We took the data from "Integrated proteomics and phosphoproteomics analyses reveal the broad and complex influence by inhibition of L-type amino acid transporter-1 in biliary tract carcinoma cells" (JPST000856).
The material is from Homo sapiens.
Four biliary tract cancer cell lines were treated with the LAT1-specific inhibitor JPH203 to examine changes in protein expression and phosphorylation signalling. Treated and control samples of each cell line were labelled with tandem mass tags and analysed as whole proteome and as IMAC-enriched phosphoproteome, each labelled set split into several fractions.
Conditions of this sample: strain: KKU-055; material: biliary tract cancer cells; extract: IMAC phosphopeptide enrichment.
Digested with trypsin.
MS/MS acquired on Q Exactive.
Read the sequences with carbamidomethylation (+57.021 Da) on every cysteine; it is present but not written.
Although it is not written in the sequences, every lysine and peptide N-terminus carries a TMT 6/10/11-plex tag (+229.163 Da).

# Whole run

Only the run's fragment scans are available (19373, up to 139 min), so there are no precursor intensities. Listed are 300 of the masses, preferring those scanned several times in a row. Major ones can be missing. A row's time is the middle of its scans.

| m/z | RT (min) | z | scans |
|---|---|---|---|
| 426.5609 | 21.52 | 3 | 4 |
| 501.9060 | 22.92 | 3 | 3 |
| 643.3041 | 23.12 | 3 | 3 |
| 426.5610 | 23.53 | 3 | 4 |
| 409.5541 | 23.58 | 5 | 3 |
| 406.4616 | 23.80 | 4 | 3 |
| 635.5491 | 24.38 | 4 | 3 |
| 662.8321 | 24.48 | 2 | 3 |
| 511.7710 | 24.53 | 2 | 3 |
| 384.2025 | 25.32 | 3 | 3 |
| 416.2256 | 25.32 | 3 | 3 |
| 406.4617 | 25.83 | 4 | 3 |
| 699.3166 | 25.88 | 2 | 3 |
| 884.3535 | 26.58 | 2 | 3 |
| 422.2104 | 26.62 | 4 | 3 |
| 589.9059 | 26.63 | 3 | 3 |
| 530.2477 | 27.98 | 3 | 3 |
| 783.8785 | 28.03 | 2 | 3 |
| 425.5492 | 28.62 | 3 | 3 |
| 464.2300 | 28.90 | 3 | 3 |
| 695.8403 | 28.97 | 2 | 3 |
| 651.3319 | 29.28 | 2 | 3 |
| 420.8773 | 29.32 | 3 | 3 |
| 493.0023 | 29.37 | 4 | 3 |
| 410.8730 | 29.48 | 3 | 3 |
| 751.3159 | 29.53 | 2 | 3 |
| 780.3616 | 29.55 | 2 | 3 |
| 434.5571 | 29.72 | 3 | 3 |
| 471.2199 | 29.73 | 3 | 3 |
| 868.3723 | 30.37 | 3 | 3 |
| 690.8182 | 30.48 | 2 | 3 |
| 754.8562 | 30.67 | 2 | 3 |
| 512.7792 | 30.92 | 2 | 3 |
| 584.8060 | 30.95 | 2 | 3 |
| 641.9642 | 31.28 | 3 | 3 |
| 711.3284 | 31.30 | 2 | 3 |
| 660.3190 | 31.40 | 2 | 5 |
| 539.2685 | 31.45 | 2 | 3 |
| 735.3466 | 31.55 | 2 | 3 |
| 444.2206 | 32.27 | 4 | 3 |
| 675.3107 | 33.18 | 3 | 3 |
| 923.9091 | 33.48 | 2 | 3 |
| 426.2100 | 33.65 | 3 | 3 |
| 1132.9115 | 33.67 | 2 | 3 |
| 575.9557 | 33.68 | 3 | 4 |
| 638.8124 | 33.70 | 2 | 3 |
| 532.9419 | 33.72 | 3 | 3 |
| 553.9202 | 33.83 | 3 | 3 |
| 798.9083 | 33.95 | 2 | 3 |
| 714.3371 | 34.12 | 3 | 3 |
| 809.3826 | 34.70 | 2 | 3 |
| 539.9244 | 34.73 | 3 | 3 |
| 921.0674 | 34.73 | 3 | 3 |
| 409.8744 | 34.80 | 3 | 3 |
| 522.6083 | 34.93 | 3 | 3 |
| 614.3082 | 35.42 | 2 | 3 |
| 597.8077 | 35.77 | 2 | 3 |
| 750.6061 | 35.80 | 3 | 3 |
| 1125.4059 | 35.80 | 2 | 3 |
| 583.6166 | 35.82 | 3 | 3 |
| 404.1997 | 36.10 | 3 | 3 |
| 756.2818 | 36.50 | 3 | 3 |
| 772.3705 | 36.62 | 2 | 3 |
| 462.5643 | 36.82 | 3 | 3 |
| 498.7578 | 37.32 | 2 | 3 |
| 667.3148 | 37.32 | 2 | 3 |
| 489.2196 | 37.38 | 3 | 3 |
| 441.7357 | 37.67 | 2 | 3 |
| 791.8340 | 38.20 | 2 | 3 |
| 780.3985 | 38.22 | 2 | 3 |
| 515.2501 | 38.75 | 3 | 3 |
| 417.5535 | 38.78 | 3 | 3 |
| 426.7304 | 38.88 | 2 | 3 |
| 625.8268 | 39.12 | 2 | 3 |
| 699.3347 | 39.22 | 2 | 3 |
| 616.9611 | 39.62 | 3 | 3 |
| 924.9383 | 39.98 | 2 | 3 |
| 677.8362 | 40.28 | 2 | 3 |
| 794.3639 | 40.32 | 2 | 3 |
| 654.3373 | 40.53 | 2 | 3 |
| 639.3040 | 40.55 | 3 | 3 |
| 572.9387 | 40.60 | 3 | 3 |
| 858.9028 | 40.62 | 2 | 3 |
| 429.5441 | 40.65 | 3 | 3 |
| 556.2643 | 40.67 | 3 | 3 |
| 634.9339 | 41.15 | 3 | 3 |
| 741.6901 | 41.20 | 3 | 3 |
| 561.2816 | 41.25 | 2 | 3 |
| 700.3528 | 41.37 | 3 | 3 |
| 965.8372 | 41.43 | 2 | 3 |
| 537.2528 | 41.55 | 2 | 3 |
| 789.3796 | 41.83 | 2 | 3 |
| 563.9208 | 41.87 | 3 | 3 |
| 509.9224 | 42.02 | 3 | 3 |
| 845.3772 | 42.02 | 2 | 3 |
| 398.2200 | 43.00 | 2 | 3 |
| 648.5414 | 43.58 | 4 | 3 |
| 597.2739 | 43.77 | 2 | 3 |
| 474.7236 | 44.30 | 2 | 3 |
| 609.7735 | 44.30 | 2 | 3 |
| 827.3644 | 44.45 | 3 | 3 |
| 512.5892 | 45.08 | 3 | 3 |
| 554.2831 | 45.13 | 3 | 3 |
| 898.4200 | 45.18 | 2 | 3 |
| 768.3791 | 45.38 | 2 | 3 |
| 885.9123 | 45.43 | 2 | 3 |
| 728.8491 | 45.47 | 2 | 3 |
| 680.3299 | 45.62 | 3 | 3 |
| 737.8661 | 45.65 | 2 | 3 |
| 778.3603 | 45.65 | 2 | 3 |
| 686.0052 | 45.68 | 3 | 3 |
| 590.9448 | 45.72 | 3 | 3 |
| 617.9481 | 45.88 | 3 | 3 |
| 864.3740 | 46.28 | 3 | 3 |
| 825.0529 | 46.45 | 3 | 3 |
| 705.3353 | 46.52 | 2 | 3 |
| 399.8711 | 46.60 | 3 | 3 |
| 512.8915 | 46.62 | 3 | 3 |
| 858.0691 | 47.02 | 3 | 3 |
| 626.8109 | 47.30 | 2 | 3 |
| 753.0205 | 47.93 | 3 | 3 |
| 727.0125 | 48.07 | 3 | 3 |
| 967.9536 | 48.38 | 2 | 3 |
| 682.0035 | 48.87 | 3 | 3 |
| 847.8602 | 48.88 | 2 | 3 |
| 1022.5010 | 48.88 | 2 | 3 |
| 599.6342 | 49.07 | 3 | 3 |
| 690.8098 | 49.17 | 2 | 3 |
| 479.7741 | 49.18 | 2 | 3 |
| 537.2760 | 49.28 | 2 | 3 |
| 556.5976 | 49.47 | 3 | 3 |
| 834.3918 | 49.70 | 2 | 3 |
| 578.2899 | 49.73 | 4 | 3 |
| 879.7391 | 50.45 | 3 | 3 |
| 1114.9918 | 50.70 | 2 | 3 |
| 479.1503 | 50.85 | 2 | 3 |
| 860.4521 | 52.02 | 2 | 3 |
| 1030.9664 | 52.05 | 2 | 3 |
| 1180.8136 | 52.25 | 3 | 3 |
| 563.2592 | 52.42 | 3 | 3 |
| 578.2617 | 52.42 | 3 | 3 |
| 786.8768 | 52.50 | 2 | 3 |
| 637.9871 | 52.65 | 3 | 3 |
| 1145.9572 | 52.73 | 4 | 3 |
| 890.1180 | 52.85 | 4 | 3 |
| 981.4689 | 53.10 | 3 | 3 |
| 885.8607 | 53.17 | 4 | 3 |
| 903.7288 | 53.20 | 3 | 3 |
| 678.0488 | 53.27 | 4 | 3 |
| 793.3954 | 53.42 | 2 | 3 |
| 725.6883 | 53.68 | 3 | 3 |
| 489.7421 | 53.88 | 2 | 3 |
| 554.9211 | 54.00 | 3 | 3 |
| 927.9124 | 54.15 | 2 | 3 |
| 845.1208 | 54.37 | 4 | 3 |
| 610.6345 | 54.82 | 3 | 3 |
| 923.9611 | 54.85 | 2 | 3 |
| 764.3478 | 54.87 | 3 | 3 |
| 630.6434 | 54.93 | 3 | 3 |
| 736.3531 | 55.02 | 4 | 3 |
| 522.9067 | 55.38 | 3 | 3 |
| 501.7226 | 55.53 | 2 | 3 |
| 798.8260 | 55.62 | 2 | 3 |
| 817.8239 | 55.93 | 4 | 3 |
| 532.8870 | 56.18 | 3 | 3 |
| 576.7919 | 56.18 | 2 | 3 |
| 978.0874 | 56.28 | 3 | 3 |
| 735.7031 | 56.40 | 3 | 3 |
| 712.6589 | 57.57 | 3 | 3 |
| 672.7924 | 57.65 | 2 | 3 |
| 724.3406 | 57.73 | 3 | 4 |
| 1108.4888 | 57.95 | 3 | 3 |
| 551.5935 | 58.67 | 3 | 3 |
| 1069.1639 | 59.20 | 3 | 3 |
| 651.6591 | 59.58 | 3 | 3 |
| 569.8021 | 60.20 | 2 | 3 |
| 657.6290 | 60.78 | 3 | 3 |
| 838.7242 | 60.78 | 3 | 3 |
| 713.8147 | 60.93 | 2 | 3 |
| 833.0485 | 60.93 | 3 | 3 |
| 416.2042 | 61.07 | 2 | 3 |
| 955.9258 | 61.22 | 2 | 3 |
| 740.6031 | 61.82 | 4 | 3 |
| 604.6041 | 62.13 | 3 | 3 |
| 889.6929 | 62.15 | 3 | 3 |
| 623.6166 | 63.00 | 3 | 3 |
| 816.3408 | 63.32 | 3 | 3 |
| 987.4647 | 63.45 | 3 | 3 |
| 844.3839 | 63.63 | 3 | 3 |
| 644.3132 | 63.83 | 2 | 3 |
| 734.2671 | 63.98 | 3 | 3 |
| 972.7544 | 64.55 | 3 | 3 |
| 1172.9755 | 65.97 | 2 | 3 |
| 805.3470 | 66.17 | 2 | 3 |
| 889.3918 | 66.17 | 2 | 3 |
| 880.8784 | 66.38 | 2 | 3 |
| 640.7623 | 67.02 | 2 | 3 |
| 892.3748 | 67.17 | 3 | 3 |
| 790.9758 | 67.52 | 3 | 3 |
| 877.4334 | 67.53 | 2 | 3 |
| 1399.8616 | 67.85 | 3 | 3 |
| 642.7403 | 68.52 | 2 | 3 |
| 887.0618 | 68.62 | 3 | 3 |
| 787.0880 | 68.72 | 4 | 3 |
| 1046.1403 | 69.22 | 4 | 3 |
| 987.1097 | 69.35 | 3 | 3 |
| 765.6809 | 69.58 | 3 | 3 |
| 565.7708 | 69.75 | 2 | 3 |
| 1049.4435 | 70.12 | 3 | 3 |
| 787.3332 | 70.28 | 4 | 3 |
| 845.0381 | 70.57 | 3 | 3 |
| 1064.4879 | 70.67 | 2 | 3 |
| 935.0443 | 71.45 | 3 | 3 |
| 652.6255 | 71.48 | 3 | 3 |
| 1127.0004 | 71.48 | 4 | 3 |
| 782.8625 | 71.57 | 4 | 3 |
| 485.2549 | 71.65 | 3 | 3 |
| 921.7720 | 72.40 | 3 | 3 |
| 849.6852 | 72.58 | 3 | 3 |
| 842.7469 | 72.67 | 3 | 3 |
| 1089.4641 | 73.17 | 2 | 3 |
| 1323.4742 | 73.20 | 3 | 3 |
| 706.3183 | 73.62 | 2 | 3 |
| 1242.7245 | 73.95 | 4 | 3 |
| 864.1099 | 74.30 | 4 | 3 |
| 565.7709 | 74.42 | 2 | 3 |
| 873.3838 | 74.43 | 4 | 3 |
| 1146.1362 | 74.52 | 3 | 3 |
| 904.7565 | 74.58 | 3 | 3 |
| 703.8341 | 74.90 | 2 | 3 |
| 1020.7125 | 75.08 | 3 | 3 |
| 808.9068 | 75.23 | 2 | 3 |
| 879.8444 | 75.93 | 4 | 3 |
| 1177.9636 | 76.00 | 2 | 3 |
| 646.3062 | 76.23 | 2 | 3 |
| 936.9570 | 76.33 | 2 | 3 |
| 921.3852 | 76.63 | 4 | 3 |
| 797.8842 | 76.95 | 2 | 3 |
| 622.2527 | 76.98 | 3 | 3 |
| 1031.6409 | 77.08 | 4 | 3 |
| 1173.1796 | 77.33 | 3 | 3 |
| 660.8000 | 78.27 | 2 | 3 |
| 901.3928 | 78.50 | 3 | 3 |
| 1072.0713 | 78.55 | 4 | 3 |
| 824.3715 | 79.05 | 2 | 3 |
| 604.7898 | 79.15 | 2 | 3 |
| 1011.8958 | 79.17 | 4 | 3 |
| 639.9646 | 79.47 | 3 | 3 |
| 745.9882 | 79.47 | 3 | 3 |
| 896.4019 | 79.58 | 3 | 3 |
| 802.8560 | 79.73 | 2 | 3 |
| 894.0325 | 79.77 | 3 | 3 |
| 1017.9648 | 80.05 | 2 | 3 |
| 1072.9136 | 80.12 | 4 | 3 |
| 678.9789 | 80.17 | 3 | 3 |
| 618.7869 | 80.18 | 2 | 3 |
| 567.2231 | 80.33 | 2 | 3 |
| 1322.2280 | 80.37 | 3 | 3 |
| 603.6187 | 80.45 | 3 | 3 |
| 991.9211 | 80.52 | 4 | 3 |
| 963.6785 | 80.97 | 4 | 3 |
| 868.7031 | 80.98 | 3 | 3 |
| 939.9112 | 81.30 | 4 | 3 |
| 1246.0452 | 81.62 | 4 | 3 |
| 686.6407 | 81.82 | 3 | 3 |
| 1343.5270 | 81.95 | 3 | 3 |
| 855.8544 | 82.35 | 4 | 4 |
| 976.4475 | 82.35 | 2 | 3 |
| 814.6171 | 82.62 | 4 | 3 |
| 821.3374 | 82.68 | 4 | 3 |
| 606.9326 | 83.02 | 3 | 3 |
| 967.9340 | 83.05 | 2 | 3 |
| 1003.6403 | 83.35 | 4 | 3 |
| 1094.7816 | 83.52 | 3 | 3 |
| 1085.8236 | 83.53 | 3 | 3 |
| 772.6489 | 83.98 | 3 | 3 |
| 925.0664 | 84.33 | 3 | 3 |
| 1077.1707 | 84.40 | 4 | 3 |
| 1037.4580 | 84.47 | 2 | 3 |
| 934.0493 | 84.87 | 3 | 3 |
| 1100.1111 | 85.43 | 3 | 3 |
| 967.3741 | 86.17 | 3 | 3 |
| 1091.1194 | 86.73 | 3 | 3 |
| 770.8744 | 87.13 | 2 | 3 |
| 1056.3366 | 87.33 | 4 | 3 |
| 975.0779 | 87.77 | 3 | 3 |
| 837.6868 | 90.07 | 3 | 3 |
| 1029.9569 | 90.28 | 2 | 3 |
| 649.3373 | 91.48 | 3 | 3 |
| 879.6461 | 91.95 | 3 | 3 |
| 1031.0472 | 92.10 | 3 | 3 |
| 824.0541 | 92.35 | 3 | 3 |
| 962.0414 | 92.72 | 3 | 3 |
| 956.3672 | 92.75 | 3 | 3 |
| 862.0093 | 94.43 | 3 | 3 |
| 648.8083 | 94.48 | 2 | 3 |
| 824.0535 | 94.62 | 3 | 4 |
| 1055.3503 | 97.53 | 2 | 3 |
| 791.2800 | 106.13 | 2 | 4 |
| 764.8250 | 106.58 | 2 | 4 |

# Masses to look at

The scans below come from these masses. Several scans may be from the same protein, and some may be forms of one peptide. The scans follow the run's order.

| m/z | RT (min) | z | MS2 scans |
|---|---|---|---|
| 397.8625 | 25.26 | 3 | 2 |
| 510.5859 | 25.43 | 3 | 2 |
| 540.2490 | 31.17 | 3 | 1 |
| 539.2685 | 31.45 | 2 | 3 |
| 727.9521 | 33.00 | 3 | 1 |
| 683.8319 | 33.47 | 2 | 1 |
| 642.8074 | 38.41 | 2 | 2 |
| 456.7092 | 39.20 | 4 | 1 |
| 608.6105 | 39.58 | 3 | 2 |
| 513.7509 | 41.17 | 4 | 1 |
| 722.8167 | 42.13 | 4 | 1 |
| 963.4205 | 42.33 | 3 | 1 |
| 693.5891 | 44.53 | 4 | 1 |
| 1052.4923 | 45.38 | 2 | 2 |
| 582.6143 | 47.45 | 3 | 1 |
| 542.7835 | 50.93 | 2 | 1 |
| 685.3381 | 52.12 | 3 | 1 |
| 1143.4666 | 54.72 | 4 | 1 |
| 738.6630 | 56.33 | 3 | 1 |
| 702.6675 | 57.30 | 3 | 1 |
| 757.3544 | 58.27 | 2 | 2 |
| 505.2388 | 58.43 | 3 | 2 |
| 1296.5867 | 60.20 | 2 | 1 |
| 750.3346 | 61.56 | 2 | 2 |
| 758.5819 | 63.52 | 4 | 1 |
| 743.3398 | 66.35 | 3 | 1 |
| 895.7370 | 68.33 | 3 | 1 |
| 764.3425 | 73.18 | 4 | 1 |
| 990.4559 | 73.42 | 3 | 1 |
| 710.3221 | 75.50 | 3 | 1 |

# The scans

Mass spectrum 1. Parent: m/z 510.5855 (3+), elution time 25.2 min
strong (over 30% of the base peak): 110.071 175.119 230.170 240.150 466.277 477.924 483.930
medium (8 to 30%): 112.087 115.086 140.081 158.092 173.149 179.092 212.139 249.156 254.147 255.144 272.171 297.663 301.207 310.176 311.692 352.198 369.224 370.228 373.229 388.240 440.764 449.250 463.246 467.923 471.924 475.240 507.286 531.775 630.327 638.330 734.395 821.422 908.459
Peak annotations:
m/z 110.071: Imm-H
m/z 112.087: Imm-R-NH3
m/z 158.092: y1-NH3
m/z 175.119: y1
m/z 230.170: intact tag
m/z 254.147: b3-H3PO4++
m/z 255.144: y2-NH3
m/z 272.171: y2
m/z 297.663: b4-H3PO4++
m/z 301.207: b1
m/z 311.692: y5++
m/z 352.198: y3-NH3
m/z 369.224: y3
m/z 370.228: b2-H3PO4
m/z 449.250: y4-NH3
m/z 463.246: y8++
m/z 466.277: y4
m/z 477.924: precursor-H3PO4+++
m/z 507.286: b3-H3PO4
m/z 531.775: y9++
m/z 734.395: y6-NH3
m/z 821.422: y7-NH3
m/z 908.459: y8-NH3
ID: AS(+79.97)HSSERPPPR
Confidence: 99%
From: Protein transport protein Sec16A (SEC16A, O15027)

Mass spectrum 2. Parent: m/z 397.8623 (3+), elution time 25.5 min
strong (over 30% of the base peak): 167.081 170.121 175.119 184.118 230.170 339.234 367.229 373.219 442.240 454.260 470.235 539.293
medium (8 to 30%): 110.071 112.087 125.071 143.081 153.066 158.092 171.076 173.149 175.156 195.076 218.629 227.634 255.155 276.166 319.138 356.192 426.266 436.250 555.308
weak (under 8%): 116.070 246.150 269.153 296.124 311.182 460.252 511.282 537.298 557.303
Peak annotations:
m/z 110.071: Imm-H
m/z 112.087: Imm-R-NH3
m/z 158.092: y1-NH3
m/z 175.119: y1
m/z 184.118: b1++
m/z 218.629: b2-H2O++
m/z 227.634: b2++
m/z 230.170: intact tag
m/z 269.153: b3-H2O++
m/z 276.166: y2
m/z 319.138: y5++
m/z 339.234: a1
m/z 356.192: y3-NH3
m/z 367.229: b1
m/z 373.219: y3
m/z 426.266: a2
m/z 436.250: b2-H2O
m/z 442.240: y4-H3PO4
m/z 454.260: b2
m/z 537.298: b3-H2O
m/z 539.293: y5-H3PO4
m/z 555.308: b3
ID: HSTPS(+79.97)PTR
Confidence: 80%
Other candidates: HST(+79.97)PSPTR, 20%
From: E3 SUMO-protein ligase RanBP2 (RANBP2, P49792)

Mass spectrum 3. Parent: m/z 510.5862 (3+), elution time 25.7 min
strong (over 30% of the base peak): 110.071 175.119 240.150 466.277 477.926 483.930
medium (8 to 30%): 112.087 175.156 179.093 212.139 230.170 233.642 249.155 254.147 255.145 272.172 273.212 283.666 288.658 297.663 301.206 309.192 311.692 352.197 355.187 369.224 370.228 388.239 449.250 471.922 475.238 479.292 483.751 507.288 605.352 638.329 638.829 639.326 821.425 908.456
Same precursor as scan 1. The peaks in common include scan 1's b1, y1, y2, y3, y4 and y5++.
Peak annotations:
m/z 110.071: Imm-H
m/z 112.087: Imm-R-NH3
m/z 175.119: y1
m/z 230.170: intact tag
m/z 233.642: y4++
m/z 254.147: b3-H3PO4++
m/z 255.145: y2-NH3
m/z 272.172: y2
m/z 273.212: a1
m/z 297.663: b4-H3PO4++
m/z 301.206: b1
m/z 311.692: y5++
m/z 352.197: y3-NH3
m/z 369.224: y3
m/z 370.228: b2-H3PO4
m/z 449.250: y4-NH3
m/z 466.277: y4
m/z 477.926: precursor-H3PO4+++
m/z 483.751: b7-H3PO4++
m/z 507.288: b3-H3PO4
m/z 605.352: y5-NH3
m/z 821.425: y7-NH3
m/z 908.456: y8-NH3
ID: AS(+79.97)HSSERPPPR
Confidence: 80%
Other candidates: ASHS(+79.97)SERPPPR, 20%
From: Protein transport protein Sec16A (SEC16A, O15027)

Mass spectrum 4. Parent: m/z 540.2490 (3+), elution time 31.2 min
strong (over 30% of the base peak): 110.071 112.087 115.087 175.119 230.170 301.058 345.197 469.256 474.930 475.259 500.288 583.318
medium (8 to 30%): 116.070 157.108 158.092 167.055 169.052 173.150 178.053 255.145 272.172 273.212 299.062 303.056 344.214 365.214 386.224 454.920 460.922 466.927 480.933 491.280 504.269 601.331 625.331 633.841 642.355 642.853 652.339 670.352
Peak annotations:
m/z 112.087: Imm-R-NH3
m/z 157.108: y1-H2O
m/z 158.092: y1-NH3
m/z 175.119: y1
m/z 230.170: intact tag
m/z 345.197: b1
m/z 386.224: b4++
m/z 469.256: b6-H3PO4++
m/z 583.318: y5-H3PO4
ID: DNRRS(+79.97)PS(+79.97)LER
Confidence: 99%
From: Ribonuclease 3 (DROSHA, Q9NRR4)

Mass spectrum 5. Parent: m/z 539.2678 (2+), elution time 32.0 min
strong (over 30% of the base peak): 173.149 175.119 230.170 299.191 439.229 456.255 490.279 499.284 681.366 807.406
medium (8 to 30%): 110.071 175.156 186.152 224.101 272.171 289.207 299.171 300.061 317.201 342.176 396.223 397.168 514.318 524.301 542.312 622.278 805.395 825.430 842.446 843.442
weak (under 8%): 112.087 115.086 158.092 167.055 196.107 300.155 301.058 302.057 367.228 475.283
Peak annotations:
m/z 112.087: Imm-R-NH3
m/z 158.092: y1-NH3
m/z 175.119: y1
m/z 230.170: intact tag
m/z 342.176: y3-NH3
m/z 397.168: b1
m/z 439.229: y4-NH3
m/z 456.255: y4
m/z 490.279: precursor-H3PO4++
m/z 524.301: b3-H3PO4
m/z 622.278: b3
m/z 681.366: y6
ID: S(+79.97)PQPPSR
Confidence: 98%
From: Zinc finger CCCH domain-containing protein 18 (ZC3H18, Q86VM9)

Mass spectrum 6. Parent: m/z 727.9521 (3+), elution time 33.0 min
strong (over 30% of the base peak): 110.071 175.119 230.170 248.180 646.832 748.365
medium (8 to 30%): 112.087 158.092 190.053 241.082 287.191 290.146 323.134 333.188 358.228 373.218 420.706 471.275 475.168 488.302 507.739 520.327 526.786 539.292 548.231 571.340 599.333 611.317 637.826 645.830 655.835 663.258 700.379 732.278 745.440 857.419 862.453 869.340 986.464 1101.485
Peak annotations:
m/z 110.071: Imm-H
m/z 112.087: Imm-R-NH3
m/z 158.092: y1-NH3
m/z 175.119: y1
m/z 230.170: intact tag
m/z 287.191: b1
m/z 290.146: y2
m/z 471.275: b3
m/z 548.231: y4
m/z 571.340: a4
m/z 599.333: b4
m/z 663.258: y5
m/z 732.278: y6-H3PO4
m/z 857.419: b6
m/z 869.340: y7-H3PO4
m/z 986.464: b7
m/z 1101.485: b8
ID: GPSQEEEDNHS(+79.97)DEEDR
Confidence: 99%
From: Zinc finger CCCH domain-containing protein 18 (ZC3H18, Q86VM9)

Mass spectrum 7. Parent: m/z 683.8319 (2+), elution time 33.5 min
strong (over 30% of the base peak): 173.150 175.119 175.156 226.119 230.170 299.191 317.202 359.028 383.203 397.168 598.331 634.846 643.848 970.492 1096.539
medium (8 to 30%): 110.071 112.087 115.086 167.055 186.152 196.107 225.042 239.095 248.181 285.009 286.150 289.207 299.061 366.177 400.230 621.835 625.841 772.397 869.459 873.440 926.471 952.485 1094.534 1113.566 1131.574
Peak annotations:
m/z 112.087: Imm-R-NH3
m/z 175.119: y1
m/z 230.170: intact tag
m/z 286.150: y2-NH3
m/z 383.203: y3-NH3
m/z 397.168: b1
m/z 400.230: y3
m/z 598.331: y5
m/z 634.846: precursor-H3PO4++
m/z 772.397: y7
m/z 869.459: b7-H3PO4
m/z 873.440: y8
m/z 952.485: y9-H2O
m/z 970.492: y9
ID: S(+79.97)PTSSPTPQR
Confidence: 99%
From: Dynamin-1 (DNM1, Q05193)

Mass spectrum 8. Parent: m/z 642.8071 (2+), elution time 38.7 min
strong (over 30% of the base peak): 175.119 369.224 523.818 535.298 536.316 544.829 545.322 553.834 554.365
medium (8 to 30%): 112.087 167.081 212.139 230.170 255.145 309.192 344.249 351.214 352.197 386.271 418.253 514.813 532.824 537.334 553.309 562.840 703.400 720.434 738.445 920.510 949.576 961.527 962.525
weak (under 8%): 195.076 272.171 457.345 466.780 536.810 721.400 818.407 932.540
Peak annotations:
m/z 112.087: Imm-R-NH3
m/z 175.119: y1
m/z 230.170: intact tag
m/z 255.145: y2-NH3
m/z 272.171: y2
m/z 351.214: y3-H2O
m/z 352.197: y3-NH3
m/z 369.224: y3
m/z 386.271: b1
m/z 457.345: a2
m/z 535.298: y5-H3PO4
m/z 554.365: b3-H3PO4
m/z 818.407: b5-H3PO4
ID: RVS(+79.97)PS(+79.97)PPR
Confidence: 99%
From: Zinc finger protein 318 (ZNF318, Q5VUA4)

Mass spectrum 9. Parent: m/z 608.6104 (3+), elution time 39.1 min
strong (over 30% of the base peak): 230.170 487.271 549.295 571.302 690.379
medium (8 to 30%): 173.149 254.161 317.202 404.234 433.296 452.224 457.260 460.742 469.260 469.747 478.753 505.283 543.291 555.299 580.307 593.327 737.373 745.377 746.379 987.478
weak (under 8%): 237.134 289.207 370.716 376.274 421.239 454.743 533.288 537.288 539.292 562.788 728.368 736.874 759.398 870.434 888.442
Peak annotations:
m/z 230.170: intact tag
m/z 254.161: PR internal
m/z 289.207: a1
m/z 317.202: b1
m/z 370.716: b5-H3PO4++
m/z 376.274: y1
m/z 404.234: b2
m/z 433.296: y2
m/z 487.271: b3-H3PO4
m/z 571.302: y8-H3PO4++
m/z 593.327: y3
m/z 690.379: y4
m/z 759.398: y5-H3PO4
m/z 888.442: y6-H3PO4
ID: SST(+79.97)PRES(+79.97)PCGK
Confidence: 99%
From: E3 SUMO-protein ligase RanBP2 (RANBP2, P49792) (or a close relative)

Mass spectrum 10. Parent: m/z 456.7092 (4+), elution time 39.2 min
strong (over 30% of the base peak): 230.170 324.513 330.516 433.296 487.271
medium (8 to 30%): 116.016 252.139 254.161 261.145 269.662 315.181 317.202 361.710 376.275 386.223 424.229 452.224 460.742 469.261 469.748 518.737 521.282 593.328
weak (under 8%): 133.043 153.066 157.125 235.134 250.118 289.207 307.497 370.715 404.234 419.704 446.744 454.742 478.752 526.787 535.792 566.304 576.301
The same neutral mass as scan 9, at another charge and at about the same time. Shared peaks include that scan's b1, b2, y1, y2 and y3.
Peak annotations:
m/z 133.043: Imm-C(cam)
m/z 230.170: intact tag
m/z 289.207: a1
m/z 317.202: b1
m/z 370.715: b5-H3PO4++
m/z 376.275: y1
m/z 386.223: b2-H2O
m/z 404.234: b2
m/z 419.704: b5++
m/z 433.296: y2
m/z 487.271: b3-H3PO4
m/z 518.737: b7-H3PO4++
m/z 576.301: y3-NH3
m/z 593.328: y3
ID: SST(+79.97)PRES(+79.97)PCGK
Confidence: 95%
From: E3 SUMO-protein ligase RanBP2 (RANBP2, P49792) (or a close relative)

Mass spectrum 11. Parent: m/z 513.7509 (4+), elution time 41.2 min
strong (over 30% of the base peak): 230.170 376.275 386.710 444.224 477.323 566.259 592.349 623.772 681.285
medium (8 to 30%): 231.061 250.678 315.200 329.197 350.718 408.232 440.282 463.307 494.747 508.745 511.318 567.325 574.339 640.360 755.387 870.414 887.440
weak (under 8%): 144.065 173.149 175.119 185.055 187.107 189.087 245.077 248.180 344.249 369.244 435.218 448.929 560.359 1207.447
Peak annotations:
m/z 230.170: intact tag
m/z 231.061: DD internal
m/z 245.077: ED internal
m/z 329.197: b4++
m/z 376.275: y1
m/z 386.710: b5++
m/z 435.218: b6-H2O++
m/z 440.282: b2-NH3
m/z 444.224: b6++
m/z 477.323: y2
m/z 508.745: b7++
m/z 511.318: b3-NH3
m/z 566.259: b8++
m/z 574.339: y3-H2O
m/z 592.349: y3
m/z 623.772: b9++
m/z 640.360: b4-NH3
m/z 681.285: b10++
m/z 755.387: b5-NH3
m/z 870.414: b6-NH3
m/z 887.440: b6
ID: RAAEDDEDDDVDTK
Confidence: 99%
From: Prothymosin alpha (PTMA, P06454)

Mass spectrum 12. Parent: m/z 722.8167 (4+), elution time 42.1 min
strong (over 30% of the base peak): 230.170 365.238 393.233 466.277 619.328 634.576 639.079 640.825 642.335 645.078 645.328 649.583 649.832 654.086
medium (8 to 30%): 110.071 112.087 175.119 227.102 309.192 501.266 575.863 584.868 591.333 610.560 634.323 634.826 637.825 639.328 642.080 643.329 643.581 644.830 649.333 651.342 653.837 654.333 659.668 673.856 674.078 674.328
Peak annotations:
m/z 110.071: Imm-H
m/z 112.087: Imm-R-NH3
m/z 175.119: y1
m/z 230.170: intact tag
m/z 365.238: a1
m/z 393.233: b1
m/z 466.277: y4
m/z 501.266: b6++
m/z 591.333: a3
m/z 619.328: b3
ID: YPEPERPSS(+79.97)RASHS(+79.97)S(+79.97)ERPPPR
Confidence: 10%
Other candidates: YPEPERPSSRAS(+79.97)HS(+79.97)S(+79.97)ERPPPR, 10%; YPEPERPSS(+79.97)RAS(+79.97)HSS(+79.97)ERPPPR, 10%; YPEPERPSS(+79.97)RAS(+79.97)HS(+79.97)SERPPPR, 10%
From: Protein transport protein Sec16A (SEC16A, O15027), if the peptide is right

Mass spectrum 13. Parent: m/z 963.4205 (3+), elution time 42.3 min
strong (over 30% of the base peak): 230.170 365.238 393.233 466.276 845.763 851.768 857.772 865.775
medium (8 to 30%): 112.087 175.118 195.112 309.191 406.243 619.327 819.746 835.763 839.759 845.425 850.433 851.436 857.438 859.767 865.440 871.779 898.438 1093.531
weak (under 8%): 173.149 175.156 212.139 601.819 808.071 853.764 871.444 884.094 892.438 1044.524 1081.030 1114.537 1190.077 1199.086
Peak annotations:
m/z 112.087: Imm-R-NH3
m/z 175.118: y1
m/z 230.170: intact tag
m/z 365.238: a1
m/z 393.233: b1
m/z 466.276: y4
m/z 619.327: b3
m/z 845.425: b5
m/z 1044.524: y9-H3PO4
ID: YPEPERPSS(+79.97)RAS(+79.97)HSS(+79.97)ERPPPR
Confidence: 10%
Other candidates: YPEPERPSS(+79.97)RAS(+79.97)HS(+79.97)SERPPPR, 10%; YPEPERPS(+79.97)SRAS(+79.97)HSS(+79.97)ERPPPR, 10%; YPEPERPS(+79.97)SRAS(+79.97)HS(+79.97)SERPPPR, 10%
From: Protein transport protein Sec16A (SEC16A, O15027), if the peptide is right

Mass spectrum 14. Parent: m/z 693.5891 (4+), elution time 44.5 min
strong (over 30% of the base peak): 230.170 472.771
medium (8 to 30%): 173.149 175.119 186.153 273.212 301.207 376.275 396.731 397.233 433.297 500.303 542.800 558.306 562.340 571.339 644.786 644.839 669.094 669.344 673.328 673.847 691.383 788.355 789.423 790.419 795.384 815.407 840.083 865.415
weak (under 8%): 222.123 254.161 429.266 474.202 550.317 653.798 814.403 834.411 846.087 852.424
Peak annotations:
m/z 230.170: intact tag
m/z 254.161: PR internal
m/z 273.212: a1
m/z 301.207: b1
m/z 376.275: y1
m/z 429.266: b3
m/z 433.297: y2
m/z 472.771: y6++
m/z 542.800: y8-H3PO4++
m/z 558.306: b4
m/z 562.340: y3
m/z 669.094: precursor-H3PO4++++
m/z 669.344: precursor-H3PO4++++ M+1
m/z 673.328: b5
m/z 691.383: y4
m/z 788.355: b6
m/z 795.384: b11++
m/z 865.415: b13-H3PO4++
ID: AGAEDDEEKGEGT(+79.97)PREEGK
Confidence: 99%
From: Zinc finger CCCH domain-containing protein 18 (ZC3H18, Q86VM9)

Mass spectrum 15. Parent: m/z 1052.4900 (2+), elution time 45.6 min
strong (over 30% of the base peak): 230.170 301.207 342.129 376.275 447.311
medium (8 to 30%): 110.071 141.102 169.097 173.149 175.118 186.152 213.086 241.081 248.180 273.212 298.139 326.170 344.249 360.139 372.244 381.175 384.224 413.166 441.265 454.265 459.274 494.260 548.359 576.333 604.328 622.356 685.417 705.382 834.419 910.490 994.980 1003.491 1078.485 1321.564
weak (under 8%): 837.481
Peak annotations:
m/z 110.071: Imm-H
m/z 230.170: intact tag
m/z 273.212: a1
m/z 301.207: b1
m/z 344.249: a2
m/z 372.244: b2
m/z 376.275: y1
m/z 441.265: b3-H2O
m/z 447.311: y2
m/z 459.274: b3
m/z 548.359: y3
m/z 604.328: b4-H2O
m/z 685.417: y4
m/z 834.419: b6-H3PO4
m/z 910.490: y6-H2O
m/z 1003.491: precursor-H3PO4++
m/z 1078.485: b8-H3PO4
m/z 1321.564: b10-H3PO4
ID: AASYT(+79.97)EEDENHTAK
Confidence: 65%
Other candidates: AAS(+79.97)YTEEDENHTAK, 30%
From: Desmoglein-2 (DSG2, Q14126)

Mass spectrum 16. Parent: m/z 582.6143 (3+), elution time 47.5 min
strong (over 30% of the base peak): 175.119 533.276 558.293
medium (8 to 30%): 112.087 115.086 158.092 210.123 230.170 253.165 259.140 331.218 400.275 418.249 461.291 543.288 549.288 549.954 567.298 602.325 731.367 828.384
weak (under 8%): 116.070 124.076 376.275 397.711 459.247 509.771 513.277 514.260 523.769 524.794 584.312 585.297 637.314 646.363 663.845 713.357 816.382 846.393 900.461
Peak annotations:
m/z 112.087: Imm-R-NH3
m/z 158.092: y1-NH3
m/z 175.119: y1
m/z 230.170: intact tag
m/z 259.140: y2-NH3
m/z 331.218: b1
m/z 418.249: b2
m/z 459.247: b6++
m/z 514.260: LRDE internal
m/z 523.769: b7++
m/z 533.276: b3
m/z 549.954: precursor-H3PO4+++
m/z 558.293: y10-H3PO4++
m/z 602.325: y6-H3PO4
m/z 637.314: b10-H3PO4++
m/z 646.363: b4
m/z 731.367: y7-H3PO4
m/z 846.393: y8-H3PO4
m/z 900.461: b6-NH3
ID: TSDLRDEASS(+79.97)VTR
Confidence: 55%
Other candidates: TSDLRDEAS(+79.97)SVTR, 45%
From: Zinc finger CCCH domain-containing protein 18 (ZC3H18, Q86VM9)

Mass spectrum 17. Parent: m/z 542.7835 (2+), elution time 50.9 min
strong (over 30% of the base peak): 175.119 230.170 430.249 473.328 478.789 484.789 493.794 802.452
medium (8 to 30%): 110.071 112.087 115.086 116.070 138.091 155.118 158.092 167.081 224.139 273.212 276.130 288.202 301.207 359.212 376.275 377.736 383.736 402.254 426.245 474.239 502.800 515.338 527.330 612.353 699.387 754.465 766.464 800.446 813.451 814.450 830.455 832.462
Peak annotations:
m/z 112.087: Imm-R-NH3
m/z 158.092: y1-NH3
m/z 175.119: y1
m/z 230.170: intact tag
m/z 273.212: a1
m/z 288.202: y2
m/z 301.207: b1
m/z 402.254: a2
m/z 430.249: b2
m/z 493.794: precursor-H3PO4++
m/z 515.338: a3
m/z 612.353: b4-H3PO4
m/z 699.387: b5-H3PO4
ID: AEIS(+79.97)SIR
Confidence: 25%
Other candidates: AEISS(+79.97)IR, 20%; AELSS(+79.97)IR, 10%
From: Ankycorbin (RAI14, Q9P0K7) (or a close relative), if the peptide is right

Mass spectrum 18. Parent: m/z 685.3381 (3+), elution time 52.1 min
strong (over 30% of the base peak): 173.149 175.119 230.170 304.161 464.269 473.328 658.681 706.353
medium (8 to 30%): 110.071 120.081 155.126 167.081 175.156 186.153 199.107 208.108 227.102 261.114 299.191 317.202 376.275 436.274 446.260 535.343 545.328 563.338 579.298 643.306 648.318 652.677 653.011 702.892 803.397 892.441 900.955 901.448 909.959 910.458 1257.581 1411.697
Peak annotations:
m/z 110.071: Imm-H
m/z 120.081: Imm-F
m/z 175.119: y1
m/z 230.170: intact tag
m/z 304.161: y2
m/z 446.260: b2-H3PO4
m/z 545.328: b3-H3PO4
m/z 643.306: b3
m/z 652.677: precursor-H3PO4+++
m/z 653.011: precursor-H3PO4+++ M+1
m/z 706.353: y9++
m/z 1411.697: y9
ID: S(+79.97)FVPEEEKHEER
Confidence: 90%
From: PHD finger protein 14 (PHF14, O94880)

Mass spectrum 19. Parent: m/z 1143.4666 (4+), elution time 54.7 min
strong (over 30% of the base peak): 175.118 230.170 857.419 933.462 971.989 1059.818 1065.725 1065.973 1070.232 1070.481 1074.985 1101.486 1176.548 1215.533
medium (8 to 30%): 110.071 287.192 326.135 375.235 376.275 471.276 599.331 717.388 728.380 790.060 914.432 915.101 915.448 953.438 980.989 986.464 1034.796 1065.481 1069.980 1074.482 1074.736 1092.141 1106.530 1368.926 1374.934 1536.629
Against scan 6, this peptide measures about 2389.00 Da heavier. Shared peaks include scan 6's b1, b3, b4, b6, b7, b8 and y1.
Peak annotations:
m/z 110.071: Imm-H
m/z 175.118: y1
m/z 230.170: intact tag
m/z 287.192: b1
m/z 375.235: y3
m/z 471.276: b3
m/z 599.331: b4
m/z 717.388: y6
m/z 728.380: b5
m/z 857.419: b6
m/z 915.448: y8-H2O
m/z 933.462: y8
m/z 971.989: y15-H3PO4++
m/z 986.464: b7
m/z 1101.486: b8
m/z 1176.548: y10
m/z 1215.533: b9
m/z 1536.629: b12-H3PO4
ID: GPSQEEEDNHS(+79.97)DEEDRAS(+79.97)EPKS(+79.97)QDQDSEVNELSR
Confidence: 80%
From: Zinc finger CCCH domain-containing protein 18 (ZC3H18, Q86VM9), if the peptide is right

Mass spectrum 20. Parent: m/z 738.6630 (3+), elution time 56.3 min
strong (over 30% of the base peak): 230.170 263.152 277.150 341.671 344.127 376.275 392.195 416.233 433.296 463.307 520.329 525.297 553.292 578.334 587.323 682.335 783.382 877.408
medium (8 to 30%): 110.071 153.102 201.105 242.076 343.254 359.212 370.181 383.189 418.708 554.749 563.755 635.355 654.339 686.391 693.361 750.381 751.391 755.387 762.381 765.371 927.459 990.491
Peak annotations:
m/z 110.071: Imm-H
m/z 230.170: intact tag
m/z 277.150: b3++
m/z 341.671: b4++
m/z 344.127: PMD internal
m/z 359.212: b1
m/z 376.275: y1
m/z 383.189: b5-H2O++
m/z 392.195: b5++
m/z 416.233: b2
m/z 463.307: y2
m/z 525.297: a3
m/z 553.292: b3
m/z 554.749: b8-H2O++
m/z 563.755: b8++
m/z 578.334: y3
m/z 654.339: a4
m/z 682.335: b4
m/z 693.361: y4
m/z 755.387: a5
m/z 762.381: y5-H3PO4
m/z 765.371: b5-H2O
m/z 783.382: b5
m/z 877.408: y6-H3PO4
m/z 990.491: y7-H3PO4
ID: EGHETPMDIDS(+79.97)DDSK
Confidence: 99%
From: E3 ubiquitin-protein ligase DTX3L (DTX3L, Q8TDB6)

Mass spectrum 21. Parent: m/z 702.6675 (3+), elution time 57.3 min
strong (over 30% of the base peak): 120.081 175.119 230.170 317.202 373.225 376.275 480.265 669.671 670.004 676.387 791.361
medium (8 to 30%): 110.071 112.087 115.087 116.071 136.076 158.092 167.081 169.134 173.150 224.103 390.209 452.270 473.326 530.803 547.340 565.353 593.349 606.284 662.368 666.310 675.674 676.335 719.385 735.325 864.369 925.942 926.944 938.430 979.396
Peak annotations:
m/z 112.087: Imm-R-NH3
m/z 136.076: Imm-Y
m/z 158.092: y1-NH3
m/z 175.119: y1
m/z 230.170: intact tag
m/z 317.202: b1
m/z 390.209: y3
m/z 452.270: a2
m/z 480.265: b2
m/z 565.353: a3
m/z 593.349: b3
m/z 606.284: y5
m/z 666.310: y11++
m/z 669.671: precursor-H3PO4+++
m/z 670.004: precursor-H3PO4+++ M+1
m/z 676.387: b4-H3PO4
m/z 735.325: y6
m/z 864.369: y7
m/z 979.396: y8
ID: SYLT(+79.97)PVRDEESESQR picked at isotope +1
Confidence: 99%
From: Protein phosphatase 1 regulatory subunit 12A (PPP1R12A, O14974)

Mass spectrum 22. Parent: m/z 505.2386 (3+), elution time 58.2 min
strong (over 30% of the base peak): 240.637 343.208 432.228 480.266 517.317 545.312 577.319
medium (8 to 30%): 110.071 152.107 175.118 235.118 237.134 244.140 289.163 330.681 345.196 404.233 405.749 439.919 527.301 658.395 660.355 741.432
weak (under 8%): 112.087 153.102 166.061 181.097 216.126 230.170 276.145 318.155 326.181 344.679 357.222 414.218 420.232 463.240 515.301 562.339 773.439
Peak annotations:
m/z 110.071: Imm-H
m/z 112.087: Imm-R-NH3
m/z 175.118: y1
m/z 230.170: intact tag
m/z 235.118: PH internal
m/z 237.134: HV internal
m/z 240.637: y4-H3PO4++
m/z 244.140: y2-H3PO4
m/z 289.163: y5-H3PO4++
m/z 343.208: y3-H3PO4
m/z 345.196: b1
m/z 404.233: a2
m/z 414.218: b2-H2O
m/z 432.228: b2
m/z 480.266: y4-H3PO4
m/z 517.317: a3
m/z 527.301: b3-H2O
m/z 545.312: b3
m/z 577.319: y5-H3PO4
m/z 658.395: b4
m/z 741.432: b5-H3PO4
ID: DSLIT(+79.97)PHVS(+79.97)R
Confidence: 99%
From: E3 SUMO-protein ligase RanBP2 (RANBP2, P49792) (or a close relative)

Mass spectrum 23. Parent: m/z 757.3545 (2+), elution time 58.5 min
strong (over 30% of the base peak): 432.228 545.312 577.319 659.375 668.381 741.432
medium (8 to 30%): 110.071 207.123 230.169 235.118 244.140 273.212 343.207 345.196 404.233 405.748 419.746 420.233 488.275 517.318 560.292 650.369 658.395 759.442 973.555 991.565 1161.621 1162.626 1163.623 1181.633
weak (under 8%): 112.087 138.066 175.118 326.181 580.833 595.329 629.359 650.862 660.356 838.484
The same neutral mass as scan 22, in a different charge state and at about the same time. Recurring here: that scan's b1, b2, b3, b4 and y1.
Peak annotations:
m/z 110.071: Imm-H
m/z 112.087: Imm-R-NH3
m/z 175.118: y1
m/z 207.123: PH-CO internal
m/z 230.169: intact tag
m/z 235.118: PH internal
m/z 244.140: y2-H3PO4
m/z 343.207: y3-H3PO4
m/z 345.196: b1
m/z 404.233: a2
m/z 432.228: b2
m/z 488.275: b7-H3PO4++
m/z 517.318: a3
m/z 545.312: b3
m/z 577.319: y5-H3PO4
m/z 658.395: b4
m/z 741.432: b5-H3PO4
m/z 838.484: b6-H3PO4
ID: DSLIT(+79.97)PHVS(+79.97)R
Confidence: 99%
From: E3 SUMO-protein ligase RanBP2 (RANBP2, P49792) (or a close relative)

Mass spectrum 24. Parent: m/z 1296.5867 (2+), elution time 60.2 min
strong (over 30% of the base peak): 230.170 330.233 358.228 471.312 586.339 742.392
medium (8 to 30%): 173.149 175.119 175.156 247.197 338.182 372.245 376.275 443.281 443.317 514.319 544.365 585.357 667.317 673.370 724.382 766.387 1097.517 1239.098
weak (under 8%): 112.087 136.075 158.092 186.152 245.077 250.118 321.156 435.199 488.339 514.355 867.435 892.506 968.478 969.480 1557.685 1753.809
Peak annotations:
m/z 112.087: Imm-R-NH3
m/z 136.075: Imm-Y
m/z 158.092: y1-NH3
m/z 175.119: y1
m/z 230.170: intact tag
m/z 245.077: DE internal
m/z 321.156: y2-NH3
m/z 330.233: a1
m/z 338.182: y2
m/z 358.228: b1
m/z 435.199: y3-NH3
m/z 443.317: a2
m/z 471.312: b2
m/z 586.339: b3
m/z 667.317: y5
m/z 673.370: b4
m/z 742.392: b5-H3PO4
m/z 766.387: y6
m/z 867.435: y7
m/z 968.478: y8
m/z 969.480: y8 M+1
m/z 1097.517: y9
ID: QIDSS(+79.97)PVGGETDETTVSQNYR
Confidence: 95%
Other candidates: QIDSSPVGGET(+79.97)DETTVSQNYR, 5%
From: Protein transport protein Sec16A (SEC16A, O15027)

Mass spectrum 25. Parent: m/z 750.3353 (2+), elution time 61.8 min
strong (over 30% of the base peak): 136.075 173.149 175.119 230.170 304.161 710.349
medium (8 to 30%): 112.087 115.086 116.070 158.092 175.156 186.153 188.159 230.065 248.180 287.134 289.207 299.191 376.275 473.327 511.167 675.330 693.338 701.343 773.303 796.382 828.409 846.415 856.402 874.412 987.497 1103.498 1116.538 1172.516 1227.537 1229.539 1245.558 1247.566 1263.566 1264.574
Peak annotations:
m/z 112.087: Imm-R-NH3
m/z 136.075: Imm-Y
m/z 158.092: y1-NH3
m/z 175.119: y1
m/z 230.170: intact tag
m/z 287.134: y2-NH3
m/z 304.161: y2
m/z 693.338: b5-H3PO4
m/z 701.343: precursor-H3PO4++
m/z 773.303: b5-H2O
m/z 796.382: y6
m/z 856.402: b6-H3PO4
m/z 1103.498: y9
ID: S(+79.97)GSYSYLEER
Confidence: 98%
From: Protein phosphatase 1 regulatory subunit 12A (PPP1R12A, O14974)

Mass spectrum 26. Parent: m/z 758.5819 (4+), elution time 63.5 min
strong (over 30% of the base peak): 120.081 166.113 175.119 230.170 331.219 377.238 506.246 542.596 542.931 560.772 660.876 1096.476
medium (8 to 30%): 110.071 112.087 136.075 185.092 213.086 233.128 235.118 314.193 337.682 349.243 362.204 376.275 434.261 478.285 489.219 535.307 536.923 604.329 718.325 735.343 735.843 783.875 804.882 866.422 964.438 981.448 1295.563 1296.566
Peak annotations:
m/z 110.071: Imm-H
m/z 112.087: Imm-R-NH3
m/z 120.081: Imm-F
m/z 136.075: Imm-Y
m/z 166.113: y2++
m/z 175.119: y1
m/z 185.092: DP-CO internal
m/z 213.086: DP internal
m/z 230.170: intact tag
m/z 235.118: PH internal
m/z 314.193: y2-NH3
m/z 331.219: y2
m/z 337.682: y5++
m/z 349.243: a1
m/z 377.238: b1
m/z 478.285: b2
m/z 506.246: DPHR internal
m/z 535.307: b3
m/z 542.596: y13+++
m/z 542.931: y13+++ M+1
m/z 560.772: y9++
m/z 604.329: b4-H3PO4
m/z 718.325: PDPHRD internal
m/z 804.882: y13-NH3++
m/z 866.422: b6-H3PO4
m/z 981.448: b7-H3PO4
m/z 1096.476: b8-H3PO4
ID: FTGS(+79.97)FDDDPDPHRDPYGEEVDRR
Confidence: 99%
From: Protein transport protein Sec16A (SEC16A, O15027)

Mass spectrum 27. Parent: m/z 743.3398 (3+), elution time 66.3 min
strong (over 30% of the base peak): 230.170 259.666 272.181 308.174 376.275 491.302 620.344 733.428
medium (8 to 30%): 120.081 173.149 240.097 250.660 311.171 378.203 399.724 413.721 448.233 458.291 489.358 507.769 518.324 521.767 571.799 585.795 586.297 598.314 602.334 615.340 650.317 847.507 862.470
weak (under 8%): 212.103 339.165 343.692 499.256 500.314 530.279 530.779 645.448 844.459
Peak annotations:
m/z 120.081: Imm-F
m/z 230.170: intact tag
m/z 250.660: b2++
m/z 308.174: b3++
m/z 343.692: b4++
m/z 376.275: y1
m/z 378.203: b5-H3PO4++
m/z 413.721: b6-H3PO4++
m/z 491.302: y2
m/z 500.314: b2
m/z 598.314: b3-NH3
m/z 602.334: y3-H2O
m/z 615.340: b3
m/z 620.344: y3
m/z 733.428: y4
m/z 844.459: y5-H2O
m/z 862.470: y5
ID: NRN(+0.98)AS(+79.97)AS(+79.97)FQELEDK
Confidence: 85%
From: DnaJ homolog subfamily C member 2 (DNAJC2, Q99543)

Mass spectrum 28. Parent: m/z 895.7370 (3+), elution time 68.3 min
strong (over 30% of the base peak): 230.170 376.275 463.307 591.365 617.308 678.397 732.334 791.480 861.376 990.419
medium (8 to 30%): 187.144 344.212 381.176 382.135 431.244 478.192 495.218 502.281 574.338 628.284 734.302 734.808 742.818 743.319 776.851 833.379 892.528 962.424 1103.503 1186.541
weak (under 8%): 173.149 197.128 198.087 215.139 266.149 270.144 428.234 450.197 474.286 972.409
Peak annotations:
m/z 187.144: LT-CO internal
m/z 197.128: LT-H2O internal
m/z 215.139: LT internal
m/z 230.170: intact tag
m/z 344.212: b1
m/z 376.275: y1
m/z 382.135: S(+79.97)LT internal
m/z 431.244: b2
m/z 463.307: y2
m/z 474.286: a3
m/z 495.218: S(+79.97)LTL internal
m/z 502.281: b3
m/z 574.338: y3-NH3
m/z 591.365: y3
m/z 617.308: b4
m/z 678.397: y4
m/z 732.334: b5
m/z 791.480: y5
m/z 833.379: a6
m/z 861.376: b6
m/z 892.528: y6
m/z 962.424: a7
m/z 972.409: b7-H2O
m/z 990.419: b7
m/z 1103.503: b8
m/z 1186.541: b9-H3PO4
ID: NSADDEELT(+79.97)NDS(+79.97)LTLSQSK
Confidence: 98%
From: PHD finger protein 14 (PHF14, O94880)

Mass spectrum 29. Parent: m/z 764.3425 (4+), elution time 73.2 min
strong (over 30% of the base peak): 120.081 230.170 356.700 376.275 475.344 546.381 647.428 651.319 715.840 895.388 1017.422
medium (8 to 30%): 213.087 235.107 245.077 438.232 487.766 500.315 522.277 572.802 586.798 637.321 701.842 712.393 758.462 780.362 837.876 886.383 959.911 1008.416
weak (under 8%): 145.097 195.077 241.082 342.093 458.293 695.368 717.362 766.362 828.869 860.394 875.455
Peak annotations:
m/z 120.081: Imm-F
m/z 213.087: PD internal
m/z 230.170: intact tag
m/z 245.077: ED internal
m/z 356.700: b4++
m/z 376.275: y1
m/z 438.232: b5++
m/z 475.344: y2
m/z 487.766: b6++
m/z 500.315: b2
m/z 522.277: b7-H3PO4++
m/z 546.381: y3
m/z 586.798: b8-H3PO4++
m/z 647.428: y4
m/z 651.319: b9-H3PO4++
m/z 695.368: b4-NH3
m/z 712.393: b4
m/z 715.840: b10-H3PO4++
m/z 758.462: y5-H2O
m/z 780.362: b11-H3PO4++
m/z 837.876: b12-H3PO4++
m/z 875.455: b5
m/z 895.388: b13-H3PO4++
m/z 959.911: b14-H3PO4++
m/z 1017.422: b15-H3PO4++
ID: NRPDYVS(+79.97)EEEEDDEDFETAVK
Confidence: 99%
From: E3 SUMO-protein ligase RanBP2 (RANBP2, P49792)

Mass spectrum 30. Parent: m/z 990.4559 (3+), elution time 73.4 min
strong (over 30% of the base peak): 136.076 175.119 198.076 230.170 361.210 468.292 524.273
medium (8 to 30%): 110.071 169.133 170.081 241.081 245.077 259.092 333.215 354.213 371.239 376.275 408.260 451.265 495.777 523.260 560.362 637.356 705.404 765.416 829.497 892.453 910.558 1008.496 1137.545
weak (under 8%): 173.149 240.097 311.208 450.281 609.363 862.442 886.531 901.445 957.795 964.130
Peak annotations:
m/z 136.076: Imm-Y
m/z 175.119: y1
m/z 230.170: intact tag
m/z 241.081: EE-H2O internal
m/z 245.077: DE internal
m/z 259.092: EE internal
m/z 333.215: a1
m/z 354.213: y3-NH3
m/z 361.210: b1
m/z 371.239: y3
m/z 450.281: y4-H2O
m/z 451.265: y4-NH3
m/z 468.292: y4
m/z 495.777: y9-H3PO4++
m/z 524.273: b2
m/z 609.363: a3
m/z 637.356: b3
m/z 705.404: y7-H3PO4
m/z 765.416: b4
m/z 957.795: precursor-H3PO4+++
m/z 1008.496: b6
m/z 1137.545: b7
ID: MYLQQDELEEEEDERGPT(+79.97)PPVR
Confidence: 99%
From: Roundabout homolog 1 (ROBO1, Q9Y6N7)

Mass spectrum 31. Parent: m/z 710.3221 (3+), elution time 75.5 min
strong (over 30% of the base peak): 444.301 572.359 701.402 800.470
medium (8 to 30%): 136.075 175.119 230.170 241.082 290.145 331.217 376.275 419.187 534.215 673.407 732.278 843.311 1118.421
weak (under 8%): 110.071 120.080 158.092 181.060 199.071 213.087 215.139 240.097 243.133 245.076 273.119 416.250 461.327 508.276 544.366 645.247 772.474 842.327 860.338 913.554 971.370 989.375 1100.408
Peak annotations:
m/z 158.092: y1-NH3
m/z 175.119: y1
m/z 215.139: LE-CO internal
m/z 230.170: intact tag
m/z 243.133: LE internal
m/z 245.076: ED internal
m/z 273.119: y2-NH3
m/z 290.145: y2
m/z 331.217: b1
m/z 419.187: y3
m/z 444.301: b2
m/z 534.215: y4
m/z 544.366: a3
m/z 572.359: b3
m/z 645.247: y5-H2O
m/z 673.407: a4
m/z 701.402: b4
m/z 732.278: y6-H3PO4
m/z 772.474: a5
m/z 800.470: b5
m/z 860.338: y7-H3PO4
m/z 913.554: b6
m/z 989.375: y8-H3PO4
m/z 1118.421: y9-H3PO4
ID: TIQEVLEEQS(+79.97)EDEDR
Confidence: 99%
From: DNA ligase 1 (LIG1, P18858)

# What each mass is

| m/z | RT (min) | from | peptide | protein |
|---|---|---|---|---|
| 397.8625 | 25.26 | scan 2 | HSTPS(+79.97)PTR (site uncertain) | RANBP2 |
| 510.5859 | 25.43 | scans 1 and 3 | AS(+79.97)HSSERPPPR | SEC16A |
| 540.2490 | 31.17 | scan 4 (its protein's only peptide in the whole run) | DNRRS(+79.97)PS(+79.97)LER | DROSHA (rests on one peptide) |
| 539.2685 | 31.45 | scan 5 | S(+79.97)PQPPSR | ZC3H18 |
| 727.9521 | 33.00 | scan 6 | GPSQEEEDNHS(+79.97)DEEDR | ZC3H18 |
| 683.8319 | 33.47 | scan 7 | S(+79.97)PTSSPTPQR | DNM1 |
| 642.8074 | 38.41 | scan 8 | RVS(+79.97)PS(+79.97)PPR | ZNF318 |
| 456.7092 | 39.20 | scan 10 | SST(+79.97)PRES(+79.97)PCGK | RANBP2 (or a close relative) |
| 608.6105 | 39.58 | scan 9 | SST(+79.97)PRES(+79.97)PCGK | RANBP2 (or a close relative) |
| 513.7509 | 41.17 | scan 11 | RAAEDDEDDDVDTK | PTMA |
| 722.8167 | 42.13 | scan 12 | YPEPERPSS(+79.97)RASHS(+79.97)S(+79.97)ERPPPR (only a guess) | SEC16A, if the peptide is right |
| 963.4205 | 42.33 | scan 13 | YPEPERPSS(+79.97)RAS(+79.97)HSS(+79.97)ERPPPR (only a guess) | SEC16A, if the peptide is right |
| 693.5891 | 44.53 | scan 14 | AGAEDDEEKGEGT(+79.97)PREEGK | ZC3H18 |
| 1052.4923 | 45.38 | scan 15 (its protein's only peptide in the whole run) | AASYT(+79.97)EEDENHTAK (site uncertain) | DSG2 (rests on one peptide) |
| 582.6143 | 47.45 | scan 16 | TSDLRDEASS(+79.97)VTR (site uncertain) | ZC3H18 |
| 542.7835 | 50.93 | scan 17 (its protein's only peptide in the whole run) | AEIS(+79.97)SIR (only a guess) | RAI14 (or a close relative), if the peptide is right (rests on one peptide) |
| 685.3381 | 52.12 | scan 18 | S(+79.97)FVPEEEKHEER | PHF14 |
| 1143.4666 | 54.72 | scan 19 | GPSQEEEDNHS(+79.97)DEEDRAS(+79.97)EPKS(+79.97)QDQDSEVNELSR (uncertain) | ZC3H18, if the peptide is right |
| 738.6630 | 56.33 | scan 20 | EGHETPMDIDS(+79.97)DDSK | DTX3L |
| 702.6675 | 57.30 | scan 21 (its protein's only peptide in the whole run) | SYLT(+79.97)PVRDEESESQR picked at isotope +1 | PPP1R12A (rests on one peptide) |
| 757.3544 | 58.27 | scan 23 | DSLIT(+79.97)PHVS(+79.97)R | RANBP2 (or a close relative) |
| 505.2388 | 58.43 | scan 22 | DSLIT(+79.97)PHVS(+79.97)R | RANBP2 (or a close relative) |
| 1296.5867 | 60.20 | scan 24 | QIDSS(+79.97)PVGGETDETTVSQNYR (site uncertain) | SEC16A |
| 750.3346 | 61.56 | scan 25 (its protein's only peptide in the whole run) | S(+79.97)GSYSYLEER | PPP1R12A (rests on one peptide) |
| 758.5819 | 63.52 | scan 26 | FTGS(+79.97)FDDDPDPHRDPYGEEVDRR | SEC16A |
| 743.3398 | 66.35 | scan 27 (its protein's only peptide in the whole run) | NRN(+0.98)AS(+79.97)AS(+79.97)FQELEDK | DNAJC2 (rests on one peptide) |
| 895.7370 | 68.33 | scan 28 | NSADDEELT(+79.97)NDS(+79.97)LTLSQSK | PHF14 |
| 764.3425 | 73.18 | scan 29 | NRPDYVS(+79.97)EEEEDDEDFETAVK | RANBP2 |
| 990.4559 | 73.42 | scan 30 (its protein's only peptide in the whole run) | MYLQQDELEEEEDERGPT(+79.97)PPVR | ROBO1 (rests on one peptide) |
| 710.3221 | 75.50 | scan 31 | TIQEVLEEQS(+79.97)EDEDR | LIG1 |

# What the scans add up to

- Scans 1, 3, 24 and 26: 3 peptides of Protein transport protein Sec16A (SEC16A, O15027). These scans cover residues 565-585, 1225-1235 and 1324-1346 of its 2357 residues. Scans 12 and 13 may belong here too.
- Scans 2, 9, 10, 22, 23 and 29: 4 peptides of E3 SUMO-protein ligase RanBP2 (RANBP2, P49792). These scans cover residues 777-784, 2446-2466 and 2662-2682 of its 3224 residues. 2 of the peptides could also come from a close relative.
- Scans 5, 6, 14 and 16: 4 peptides of Zinc finger CCCH domain-containing protein 18 (ZC3H18, Q86VM9). These scans cover residues 57-72, 109-121, 150-168 and 487-493 of its 953 residues. Scan 19 may belong here too.
- Scans 18 and 28: 2 peptides of PHD finger protein 14 (PHF14, O94880). These scans cover residues 279-297 and 835-846 of its 948 residues.
- Scans 21 and 25: 2 peptides of Protein phosphatase 1 regulatory subunit 12A (PPP1R12A, O14974). These scans cover residues 668-682 and 908-917 of its 1030 residues.